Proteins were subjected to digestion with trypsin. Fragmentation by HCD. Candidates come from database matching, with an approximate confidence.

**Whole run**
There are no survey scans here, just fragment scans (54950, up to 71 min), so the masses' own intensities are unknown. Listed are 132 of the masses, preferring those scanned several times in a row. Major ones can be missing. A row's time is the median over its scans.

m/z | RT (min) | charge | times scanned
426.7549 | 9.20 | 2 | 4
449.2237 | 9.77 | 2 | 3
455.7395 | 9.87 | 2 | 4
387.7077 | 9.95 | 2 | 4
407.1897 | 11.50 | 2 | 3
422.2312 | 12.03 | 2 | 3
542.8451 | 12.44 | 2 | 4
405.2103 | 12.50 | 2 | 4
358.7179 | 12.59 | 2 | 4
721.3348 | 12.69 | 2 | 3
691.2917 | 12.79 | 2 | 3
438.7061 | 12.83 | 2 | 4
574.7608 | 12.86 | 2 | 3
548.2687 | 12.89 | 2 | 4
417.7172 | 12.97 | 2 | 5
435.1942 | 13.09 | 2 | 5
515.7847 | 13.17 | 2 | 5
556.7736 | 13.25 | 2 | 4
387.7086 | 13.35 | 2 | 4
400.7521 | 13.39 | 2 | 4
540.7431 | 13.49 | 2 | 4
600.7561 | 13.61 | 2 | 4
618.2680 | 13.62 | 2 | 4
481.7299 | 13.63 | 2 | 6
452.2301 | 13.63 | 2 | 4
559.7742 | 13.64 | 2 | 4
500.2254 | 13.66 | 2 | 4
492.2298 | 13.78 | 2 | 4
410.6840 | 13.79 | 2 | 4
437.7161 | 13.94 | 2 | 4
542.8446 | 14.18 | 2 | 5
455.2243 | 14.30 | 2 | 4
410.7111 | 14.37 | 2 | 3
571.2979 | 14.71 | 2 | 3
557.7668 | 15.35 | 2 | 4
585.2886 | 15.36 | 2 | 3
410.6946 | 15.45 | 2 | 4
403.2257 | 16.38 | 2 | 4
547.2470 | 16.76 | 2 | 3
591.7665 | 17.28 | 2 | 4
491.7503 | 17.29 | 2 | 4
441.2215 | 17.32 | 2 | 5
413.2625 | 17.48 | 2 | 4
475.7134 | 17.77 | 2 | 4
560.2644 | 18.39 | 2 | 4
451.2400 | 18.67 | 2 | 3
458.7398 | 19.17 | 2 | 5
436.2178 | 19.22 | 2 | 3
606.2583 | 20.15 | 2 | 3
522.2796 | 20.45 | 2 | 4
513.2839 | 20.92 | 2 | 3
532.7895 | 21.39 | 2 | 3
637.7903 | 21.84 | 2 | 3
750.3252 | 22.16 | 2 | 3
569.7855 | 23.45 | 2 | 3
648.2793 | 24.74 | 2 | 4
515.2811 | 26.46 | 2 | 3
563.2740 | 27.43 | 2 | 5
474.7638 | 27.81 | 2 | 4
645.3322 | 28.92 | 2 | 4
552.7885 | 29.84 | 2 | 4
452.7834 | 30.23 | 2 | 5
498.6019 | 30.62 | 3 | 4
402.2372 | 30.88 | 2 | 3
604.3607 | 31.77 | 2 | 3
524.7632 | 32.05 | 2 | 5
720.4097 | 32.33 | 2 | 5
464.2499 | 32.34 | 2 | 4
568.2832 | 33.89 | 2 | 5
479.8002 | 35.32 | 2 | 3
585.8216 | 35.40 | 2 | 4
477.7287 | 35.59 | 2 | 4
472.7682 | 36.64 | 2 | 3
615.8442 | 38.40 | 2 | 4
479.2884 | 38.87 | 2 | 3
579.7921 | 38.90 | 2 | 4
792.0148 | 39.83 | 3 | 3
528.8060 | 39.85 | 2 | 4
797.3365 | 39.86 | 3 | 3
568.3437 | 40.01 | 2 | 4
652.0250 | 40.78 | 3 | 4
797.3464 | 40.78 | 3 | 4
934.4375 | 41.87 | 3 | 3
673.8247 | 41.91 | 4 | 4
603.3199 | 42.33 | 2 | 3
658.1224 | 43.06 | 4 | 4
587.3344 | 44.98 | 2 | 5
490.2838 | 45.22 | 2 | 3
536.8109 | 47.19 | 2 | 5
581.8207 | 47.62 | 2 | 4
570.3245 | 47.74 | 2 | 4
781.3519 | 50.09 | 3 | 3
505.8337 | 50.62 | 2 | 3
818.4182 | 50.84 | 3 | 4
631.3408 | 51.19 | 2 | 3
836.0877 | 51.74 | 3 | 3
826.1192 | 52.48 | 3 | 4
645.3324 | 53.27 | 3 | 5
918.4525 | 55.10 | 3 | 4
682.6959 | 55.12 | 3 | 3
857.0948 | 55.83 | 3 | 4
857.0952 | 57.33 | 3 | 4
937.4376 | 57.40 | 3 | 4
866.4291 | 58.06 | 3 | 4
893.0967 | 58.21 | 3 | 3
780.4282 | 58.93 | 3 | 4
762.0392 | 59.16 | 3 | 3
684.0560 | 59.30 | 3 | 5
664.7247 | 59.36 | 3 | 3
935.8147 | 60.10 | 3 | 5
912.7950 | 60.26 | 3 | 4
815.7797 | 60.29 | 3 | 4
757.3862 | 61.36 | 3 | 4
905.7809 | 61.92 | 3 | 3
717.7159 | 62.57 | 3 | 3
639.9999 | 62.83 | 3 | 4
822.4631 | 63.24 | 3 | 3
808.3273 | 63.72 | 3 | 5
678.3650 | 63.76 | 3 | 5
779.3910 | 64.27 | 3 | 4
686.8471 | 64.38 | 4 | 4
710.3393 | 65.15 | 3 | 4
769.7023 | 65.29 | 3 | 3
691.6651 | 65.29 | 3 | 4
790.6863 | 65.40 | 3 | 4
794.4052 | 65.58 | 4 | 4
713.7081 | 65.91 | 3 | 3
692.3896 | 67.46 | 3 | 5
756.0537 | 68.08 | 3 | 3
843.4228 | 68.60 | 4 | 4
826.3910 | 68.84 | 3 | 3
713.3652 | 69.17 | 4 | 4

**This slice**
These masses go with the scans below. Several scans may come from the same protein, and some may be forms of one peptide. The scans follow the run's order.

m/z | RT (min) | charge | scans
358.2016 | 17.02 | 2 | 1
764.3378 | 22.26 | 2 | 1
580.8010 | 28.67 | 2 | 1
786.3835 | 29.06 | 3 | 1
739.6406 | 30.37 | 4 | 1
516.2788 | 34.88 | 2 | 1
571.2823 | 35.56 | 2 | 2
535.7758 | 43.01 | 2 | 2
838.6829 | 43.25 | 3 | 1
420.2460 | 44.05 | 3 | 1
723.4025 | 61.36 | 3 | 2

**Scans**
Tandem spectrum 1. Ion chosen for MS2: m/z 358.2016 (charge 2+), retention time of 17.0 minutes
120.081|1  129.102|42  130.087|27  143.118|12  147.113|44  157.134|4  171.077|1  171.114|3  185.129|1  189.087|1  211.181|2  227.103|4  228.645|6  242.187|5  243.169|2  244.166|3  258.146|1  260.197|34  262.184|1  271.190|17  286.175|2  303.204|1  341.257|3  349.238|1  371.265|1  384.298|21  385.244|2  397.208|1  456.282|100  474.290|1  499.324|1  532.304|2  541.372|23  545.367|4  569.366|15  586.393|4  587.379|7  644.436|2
Explained peaks:
m/z 147.113: y1 +K
m/z 244.166: y2 +P
m/z 499.324: y5 +LAA
m/z 129.102: y1-H2O
m/z 130.087: y1-NH3
m/z 189.087: a2
Top hit: TDLAAPK (40%)

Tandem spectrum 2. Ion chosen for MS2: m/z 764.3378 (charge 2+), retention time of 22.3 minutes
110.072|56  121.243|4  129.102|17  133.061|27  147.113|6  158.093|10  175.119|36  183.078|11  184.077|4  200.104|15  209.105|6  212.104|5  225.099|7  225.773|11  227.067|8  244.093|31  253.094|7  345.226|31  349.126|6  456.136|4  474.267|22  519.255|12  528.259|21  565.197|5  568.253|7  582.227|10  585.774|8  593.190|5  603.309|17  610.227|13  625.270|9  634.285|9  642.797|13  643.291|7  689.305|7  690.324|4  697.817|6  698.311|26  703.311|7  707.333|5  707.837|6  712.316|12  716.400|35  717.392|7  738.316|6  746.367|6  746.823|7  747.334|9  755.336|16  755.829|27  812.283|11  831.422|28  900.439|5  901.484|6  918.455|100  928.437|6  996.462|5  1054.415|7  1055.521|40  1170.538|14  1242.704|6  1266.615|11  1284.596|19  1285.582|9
Explained peaks:
m/z 175.119: y1 +R
m/z 345.226: y3 +GI
m/z 474.267: y4 +E
m/z 603.309: y5 +E
m/z 716.400: y6 +L
m/z 831.422: y7 +D
m/z 918.455: y8 +S
m/z 1055.521: y9 +H
m/z 528.259: y9++
m/z 1170.538: y10 +D
m/z 585.774: y10++
m/z 1284.596: y11 +N
m/z 642.797: y11++
m/z 244.093: b2 +DQ
m/z 610.227: b5 +NDH
m/z 349.126: b6++ +S
m/z 812.283: b7 +D
m/z 1054.415: b9 +LE
m/z 158.093: y1-NH3
m/z 900.439: y8-H2O
m/z 519.255: y9-H2O++
m/z 634.285: y11-NH3++
m/z 697.817: y12-H2O++
m/z 698.311: y12-NH3++
m/z 227.067: b2-NH3
m/z 456.136: b4-NH3
m/z 593.190: b5-NH3
m/z 582.227: a5
m/z 755.336: precursor-H2O++
m/z 755.829: precursor-NH3++
m/z 225.099: int(HS)
m/z 253.094: int(DH)
m/z 110.072: Imm-H
Top hit: DQNDHSDLEEGIR (99%)

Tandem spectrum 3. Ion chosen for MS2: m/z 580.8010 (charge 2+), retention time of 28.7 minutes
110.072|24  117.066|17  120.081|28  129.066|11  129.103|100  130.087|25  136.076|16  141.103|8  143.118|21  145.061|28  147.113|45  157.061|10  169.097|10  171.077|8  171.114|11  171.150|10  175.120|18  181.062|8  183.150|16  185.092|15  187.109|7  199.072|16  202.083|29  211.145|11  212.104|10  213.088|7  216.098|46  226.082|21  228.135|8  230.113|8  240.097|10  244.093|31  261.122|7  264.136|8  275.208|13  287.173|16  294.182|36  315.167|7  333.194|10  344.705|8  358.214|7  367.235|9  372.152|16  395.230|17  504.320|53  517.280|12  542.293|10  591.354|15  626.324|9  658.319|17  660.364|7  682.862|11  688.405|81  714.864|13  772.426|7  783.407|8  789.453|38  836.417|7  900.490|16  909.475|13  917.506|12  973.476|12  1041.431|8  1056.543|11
Explained peaks:
m/z 147.113: y1 +K
m/z 294.182: y2 +F
m/z 504.320: y4 +PI
m/z 591.354: y5 +S
m/z 688.405: y6 +P
m/z 344.705: y6++
m/z 789.453: y7 +T
m/z 395.230: y7++
m/z 917.506: y8 +Q
m/z 244.093: b2 +NE
m/z 372.152: b3 +Q
m/z 129.103: y1-H2O
m/z 130.087: y1-NH3
m/z 287.173: y5-H2O++
m/z 772.426: y7-NH3
m/z 900.490: y8-NH3
m/z 226.082: b2-H2O
m/z 216.098: a2
m/z 183.150: int(PI-CO)
m/z 185.092: int(PS)
m/z 211.145: int(PI)
m/z 212.104: int(QT-H2O)
m/z 230.113: int(QT)
m/z 358.214: int(PIF)
m/z 120.081: Imm-F
Top hit: NEQTPSPIFK (99%)
Another precursor seems to contribute: SGGLLDVQHDM[Oxidation]DALKK (3+), giving b2 145.061, b3 202.083, y2 275.208, b4 315.167, y7 836.417, y8 973.476

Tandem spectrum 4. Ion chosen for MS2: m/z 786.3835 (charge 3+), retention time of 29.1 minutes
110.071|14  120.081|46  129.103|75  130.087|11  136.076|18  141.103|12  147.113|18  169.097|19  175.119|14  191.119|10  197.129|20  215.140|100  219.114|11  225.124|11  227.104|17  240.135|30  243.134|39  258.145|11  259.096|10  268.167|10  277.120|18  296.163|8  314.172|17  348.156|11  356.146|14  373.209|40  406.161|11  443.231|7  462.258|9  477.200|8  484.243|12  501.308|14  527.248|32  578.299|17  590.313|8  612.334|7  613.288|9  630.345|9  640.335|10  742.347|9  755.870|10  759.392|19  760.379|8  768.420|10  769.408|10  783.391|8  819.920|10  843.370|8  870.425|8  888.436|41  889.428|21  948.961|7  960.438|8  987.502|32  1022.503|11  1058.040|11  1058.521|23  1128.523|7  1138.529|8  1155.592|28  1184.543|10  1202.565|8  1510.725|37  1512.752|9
Explained peaks:
m/z 147.113: y1 +K
m/z 373.209: y3 +PE
m/z 501.308: y4 +K
m/z 630.345: y5 +E
m/z 759.392: y6 +E
m/z 888.436: y7 +E
m/z 987.502: y8 +V
m/z 1155.592: y10 +PA
m/z 578.299: y10++
m/z 1510.725: y13 +PEE
m/z 755.870: y13++
m/z 819.920: y14++ +K
m/z 948.961: y16++ +EE
m/z 1022.503: y17++ +F
m/z 243.134: b2 +EL
m/z 314.172: b3 +A
m/z 1202.565: b10
m/z 129.103: y1-H2O
m/z 130.087: y1-NH3
m/z 258.145: y2-H2O
m/z 612.334: y5-H2O
m/z 870.425: y7-H2O
m/z 225.124: b2-H2O
m/z 296.163: b3-H2O
m/z 443.231: b4-H2O
m/z 1184.543: b10-H2O
m/z 215.140: a2
m/z 141.103: int(PA-CO)
m/z 169.097: int(PA)
m/z 191.119: int(AF-CO)
m/z 219.114: int(AF)
m/z 227.104: int(PE)
m/z 268.167: int(PAV)
m/z 277.120: int(FE)
m/z 348.156: int(AFE)
m/z 356.146: int(PEE)
m/z 406.161: int(FEE)
m/z 477.200: int(AFEE)
m/z 484.243: int(EEKP)
m/z 120.081: Imm-F
Top hit: ELAFEEKPEEPAVEEEKPEK (99%)

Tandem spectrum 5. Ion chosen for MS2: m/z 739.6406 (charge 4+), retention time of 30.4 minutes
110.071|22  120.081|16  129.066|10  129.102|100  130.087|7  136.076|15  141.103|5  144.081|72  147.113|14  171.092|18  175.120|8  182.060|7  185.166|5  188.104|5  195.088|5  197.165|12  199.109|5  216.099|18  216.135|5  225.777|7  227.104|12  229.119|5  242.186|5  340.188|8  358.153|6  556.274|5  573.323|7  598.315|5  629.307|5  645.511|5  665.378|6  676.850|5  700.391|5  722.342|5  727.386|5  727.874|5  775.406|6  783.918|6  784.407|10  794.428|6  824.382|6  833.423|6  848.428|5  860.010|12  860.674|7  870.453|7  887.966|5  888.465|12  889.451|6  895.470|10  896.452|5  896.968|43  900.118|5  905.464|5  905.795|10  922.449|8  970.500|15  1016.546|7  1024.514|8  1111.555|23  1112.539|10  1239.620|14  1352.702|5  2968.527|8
Explained peaks:
m/z 147.113: y1 +K
m/z 665.378: y5
m/z 794.428: y6 +E
m/z 895.470: y7 +T
m/z 1024.514: y8 +E
m/z 1111.555: y9 +S
m/z 556.274: y9++
m/z 1239.620: y10 +Q
m/z 1352.702: y11 +L
m/z 676.850: y11++
m/z 727.386: y12++ +T
m/z 783.918: y13++ +L
m/z 848.428: y14++ +E
m/z 896.968: y15++ +P
m/z 598.315: y15+++
m/z 970.500: y16++ +F
m/z 905.464: y23+++
m/z 242.186: b2 +KI
m/z 700.391: b6
m/z 888.465: b8 +TS
m/z 1016.546: b9 +K
m/z 129.102: y1-H2O
m/z 130.087: y1-NH3
m/z 775.406: y13-NH3++
m/z 887.966: y15-H2O++
m/z 784.407: b7-NH3
m/z 870.453: b8-H2O
m/z 573.323: b10-H2O++
m/z 188.104: int(QS-CO)
m/z 199.109: int(PE-CO)
m/z 216.099: int(QS)
m/z 216.135: int(SK)
m/z 227.104: int(PE)
m/z 340.188: int(PEL)
m/z 110.071: Imm-H
m/z 120.081: Imm-F
m/z 905.795: y23+++ 13C
Top hit: KIVTEETSKFPELTLQSETEQRPHK (99%)

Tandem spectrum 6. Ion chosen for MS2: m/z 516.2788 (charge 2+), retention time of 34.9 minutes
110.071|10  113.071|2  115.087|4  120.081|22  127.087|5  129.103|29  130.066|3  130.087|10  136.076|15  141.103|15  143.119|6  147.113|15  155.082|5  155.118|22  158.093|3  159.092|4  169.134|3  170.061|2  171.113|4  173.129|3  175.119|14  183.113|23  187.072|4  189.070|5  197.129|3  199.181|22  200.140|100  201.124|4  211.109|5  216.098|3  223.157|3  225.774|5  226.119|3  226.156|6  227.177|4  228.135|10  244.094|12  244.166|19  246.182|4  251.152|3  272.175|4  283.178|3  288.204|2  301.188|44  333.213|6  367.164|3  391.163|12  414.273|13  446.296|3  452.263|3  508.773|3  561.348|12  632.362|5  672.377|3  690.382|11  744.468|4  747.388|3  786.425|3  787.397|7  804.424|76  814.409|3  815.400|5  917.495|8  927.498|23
Explained peaks:
m/z 147.113: y1 +K
m/z 244.166: y2 +P
m/z 301.188: y3 +G
m/z 414.273: y4 +L
m/z 561.348: y5 +F
m/z 690.382: y6 +E
m/z 804.424: y7 +N
m/z 228.135: b2 +NI
m/z 129.103: y1-H2O
m/z 130.087: y1-NH3
m/z 226.156: y2-H2O
m/z 283.178: y3-H2O
m/z 672.377: y6-H2O
m/z 786.425: y7-H2O
m/z 787.397: y7-NH3
m/z 211.109: b2-NH3
m/z 200.140: a2
m/z 127.087: int(GP-CO)
m/z 143.119: int(LG-CO)
m/z 155.082: int(GP)
m/z 171.113: int(LG)
m/z 216.098: int(NE-CO)
m/z 244.094: int(NE)
m/z 391.163: int(NEF)
m/z 120.081: Imm-F
Top hit: NINEFLGPK (99%)

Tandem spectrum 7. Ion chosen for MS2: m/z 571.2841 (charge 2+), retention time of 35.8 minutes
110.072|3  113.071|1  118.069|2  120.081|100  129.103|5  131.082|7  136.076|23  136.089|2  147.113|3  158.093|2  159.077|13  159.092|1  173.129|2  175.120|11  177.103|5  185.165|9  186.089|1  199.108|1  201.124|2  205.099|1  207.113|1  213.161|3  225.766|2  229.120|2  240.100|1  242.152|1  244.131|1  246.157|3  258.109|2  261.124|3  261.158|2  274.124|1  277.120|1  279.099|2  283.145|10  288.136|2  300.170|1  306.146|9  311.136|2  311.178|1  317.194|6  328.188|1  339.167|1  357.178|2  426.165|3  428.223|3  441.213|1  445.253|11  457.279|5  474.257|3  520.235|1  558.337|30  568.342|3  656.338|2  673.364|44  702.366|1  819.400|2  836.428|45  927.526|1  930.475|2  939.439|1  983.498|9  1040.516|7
Explained peaks:
m/z 175.120: y1 +R
m/z 246.157: y2 +A
m/z 317.194: y3 +A
m/z 445.253: y4 +Q
m/z 558.337: y5 +L
m/z 673.364: y6 +D
m/z 836.428: y7 +Y
m/z 983.498: y8 +F
m/z 1040.516: y9 +G
m/z 159.077: b2 +TG
m/z 306.146: b3 +F
m/z 158.093: y1-NH3
m/z 300.170: y3-NH3
m/z 428.223: y4-NH3
m/z 656.338: y6-NH3
m/z 819.400: y7-NH3
m/z 288.136: b3-H2O
m/z 131.082: a2
m/z 177.103: int(GF-CO)
m/z 201.124: int(DL-CO)
m/z 205.099: int(GF)
m/z 229.120: int(DL)
m/z 242.152: int(LQ)
m/z 279.099: int(YD)
m/z 357.178: int(DLQ)
m/z 426.165: int(FYD)
m/z 120.081: Imm-F
m/z 136.076: Imm-Y
Top hit: TGFYDLQAAR (99%)

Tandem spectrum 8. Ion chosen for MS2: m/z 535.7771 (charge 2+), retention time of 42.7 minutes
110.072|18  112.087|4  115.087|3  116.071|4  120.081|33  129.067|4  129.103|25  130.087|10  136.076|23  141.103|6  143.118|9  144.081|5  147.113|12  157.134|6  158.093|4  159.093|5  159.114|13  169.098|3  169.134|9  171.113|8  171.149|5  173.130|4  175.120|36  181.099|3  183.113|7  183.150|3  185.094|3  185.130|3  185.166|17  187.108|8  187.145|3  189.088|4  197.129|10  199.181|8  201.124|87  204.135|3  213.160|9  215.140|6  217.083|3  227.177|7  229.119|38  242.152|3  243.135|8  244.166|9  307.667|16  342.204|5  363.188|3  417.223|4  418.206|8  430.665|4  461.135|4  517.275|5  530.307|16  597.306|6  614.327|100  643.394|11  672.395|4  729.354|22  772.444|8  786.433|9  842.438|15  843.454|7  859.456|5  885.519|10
Explained peaks:
m/z 175.120: y1 +R
m/z 418.206: y3 +QD
m/z 517.275: y4 +V
m/z 614.327: y5 +P
m/z 307.667: y5++
m/z 729.354: y6 +D
m/z 842.438: y7 +L
m/z 229.119: b2 +DL
m/z 342.204: b3 +L
m/z 158.093: y1-NH3
m/z 597.306: y5-NH3
m/z 201.124: a2
m/z 169.134: int(PV-CO)
m/z 197.129: int(PV)
m/z 199.181: int(LL-CO)
m/z 227.177: int(LL)
m/z 112.087: Imm-R-NH3
Top hit: DLLDPVQDR (99%)

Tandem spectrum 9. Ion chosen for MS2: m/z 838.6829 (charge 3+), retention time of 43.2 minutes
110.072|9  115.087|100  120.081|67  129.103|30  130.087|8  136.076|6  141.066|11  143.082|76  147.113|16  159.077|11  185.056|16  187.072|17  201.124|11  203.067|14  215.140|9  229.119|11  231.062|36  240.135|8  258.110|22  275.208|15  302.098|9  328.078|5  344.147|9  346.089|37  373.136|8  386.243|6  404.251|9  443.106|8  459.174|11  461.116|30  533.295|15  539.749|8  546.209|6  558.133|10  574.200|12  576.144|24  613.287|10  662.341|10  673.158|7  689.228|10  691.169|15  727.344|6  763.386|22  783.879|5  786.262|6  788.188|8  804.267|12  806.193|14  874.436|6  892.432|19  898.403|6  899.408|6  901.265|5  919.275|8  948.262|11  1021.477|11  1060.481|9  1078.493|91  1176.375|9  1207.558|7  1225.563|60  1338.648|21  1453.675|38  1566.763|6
Explained peaks:
m/z 147.113: y1 +K
m/z 275.208: y2 +K
m/z 404.251: y3 +E
m/z 533.295: y4 +E
m/z 662.341: y5 +E
m/z 763.386: y6 +T
m/z 892.432: y7 +E
m/z 1021.477: y8 +E
m/z 1078.493: y9 +G
m/z 539.749: y9++
m/z 1225.563: y10 +F
m/z 613.287: y10++
m/z 1338.648: y11 +L
m/z 1453.675: y12 +D
m/z 727.344: y12++
m/z 1566.763: y13 +I
m/z 783.879: y13++
m/z 143.082: b2 +AA
m/z 258.110: b3 +D
m/z 373.136: b4 +D
m/z 948.262: b9
m/z 1176.375: b11 +ID
m/z 129.103: y1-H2O
m/z 130.087: y1-NH3
m/z 386.243: y3-H2O
m/z 1060.481: y9-H2O
m/z 1207.558: y10-H2O
m/z 115.087: a2
m/z 159.077: int(AD-CO)
m/z 187.072: int(AD)
m/z 201.124: int(DI-CO)
m/z 203.067: int(DD-CO)
m/z 229.119: int(DI)
m/z 231.062: int(DD)
m/z 302.098: int(ADD)
m/z 344.147: int(DDI)
m/z 346.089: int(DDD)
m/z 459.174: int(DDDI)
m/z 461.116: int(DDDD)
m/z 120.081: Imm-F
Top hit: AADDDDDDDIDLFGEETEEEKK (90%)

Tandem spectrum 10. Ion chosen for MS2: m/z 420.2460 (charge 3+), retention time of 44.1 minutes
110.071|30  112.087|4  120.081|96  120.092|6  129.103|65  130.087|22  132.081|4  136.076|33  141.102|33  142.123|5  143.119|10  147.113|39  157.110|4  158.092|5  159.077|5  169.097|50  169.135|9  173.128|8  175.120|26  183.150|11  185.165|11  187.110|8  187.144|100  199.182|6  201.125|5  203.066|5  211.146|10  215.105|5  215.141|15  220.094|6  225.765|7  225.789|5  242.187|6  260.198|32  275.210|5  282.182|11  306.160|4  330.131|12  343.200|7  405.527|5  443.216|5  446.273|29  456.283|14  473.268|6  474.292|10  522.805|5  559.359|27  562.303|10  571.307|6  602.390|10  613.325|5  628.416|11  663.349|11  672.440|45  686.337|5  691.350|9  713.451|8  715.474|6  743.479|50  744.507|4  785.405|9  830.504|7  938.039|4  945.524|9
Explained peaks:
m/z 147.113: y1 +K
m/z 260.198: y2 +L
m/z 474.292: y4 +VD
m/z 602.390: y5 +K
m/z 715.474: y6 +L
m/z 830.504: y7 +D
m/z 945.524: y8 +D
m/z 473.268: y8++
m/z 522.805: y9++ +V
m/z 215.141: b2 +TI
m/z 129.103: y1-H2O
m/z 130.087: y1-NH3
m/z 242.187: y2-H2O
m/z 456.283: y4-H2O
m/z 187.144: a2
m/z 330.131: int(VDD)
m/z 343.200: int(KVD)
m/z 443.216: int(IVDD)
Top hit: TIVDDLKVDLK (99%)

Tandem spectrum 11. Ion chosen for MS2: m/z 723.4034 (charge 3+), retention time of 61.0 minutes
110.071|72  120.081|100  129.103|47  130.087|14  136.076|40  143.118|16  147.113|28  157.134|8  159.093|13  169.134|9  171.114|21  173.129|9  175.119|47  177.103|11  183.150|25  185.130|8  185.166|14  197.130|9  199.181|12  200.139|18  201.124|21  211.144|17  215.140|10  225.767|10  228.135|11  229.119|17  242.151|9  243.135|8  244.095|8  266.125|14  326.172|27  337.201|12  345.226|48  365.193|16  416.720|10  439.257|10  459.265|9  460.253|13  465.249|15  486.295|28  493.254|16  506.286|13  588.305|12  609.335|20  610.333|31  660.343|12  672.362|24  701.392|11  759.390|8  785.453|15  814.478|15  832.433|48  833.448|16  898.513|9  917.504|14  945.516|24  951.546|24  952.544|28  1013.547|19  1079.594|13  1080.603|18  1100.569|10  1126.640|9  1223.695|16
Explained peaks:
m/z 147.113: y1 +K
m/z 486.295: y4 +PLE
m/z 672.362: y6 +GE
m/z 785.453: y7 +I
m/z 898.513: y8 +L
m/z 1013.547: y9 +D
m/z 1126.640: y10 +L
m/z 1223.695: y11 +P
m/z 832.433: b7
m/z 416.720: b7++
m/z 945.516: b8 +I
m/z 129.103: y1-H2O
m/z 130.087: y1-NH3
m/z 833.448: b15-NH3++
m/z 326.172: int(PLD)
m/z 439.257: int(IPLD)
m/z 120.081: Imm-F
Top hit: RKVDGFEIPLDLIGEPLEK (99%)

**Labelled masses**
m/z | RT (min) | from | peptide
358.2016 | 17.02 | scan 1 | TDLAAPK (only a guess)
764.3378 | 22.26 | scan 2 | DQNDHSDLEEGIR
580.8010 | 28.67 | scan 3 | NEQTPSPIFK
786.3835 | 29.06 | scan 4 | ELAFEEKPEEPAVEEEKPEK
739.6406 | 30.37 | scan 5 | KIVTEETSKFPELTLQSETEQRPHK
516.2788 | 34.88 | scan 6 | NINEFLGPK
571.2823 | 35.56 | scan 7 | TGFYDLQAAR
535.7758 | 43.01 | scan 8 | DLLDPVQDR
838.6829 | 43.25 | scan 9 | AADDDDDDDIDLFGEETEEEKK
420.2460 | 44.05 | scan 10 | TIVDDLKVDLK
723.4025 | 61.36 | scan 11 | RKVDGFEIPLDLIGEPLEK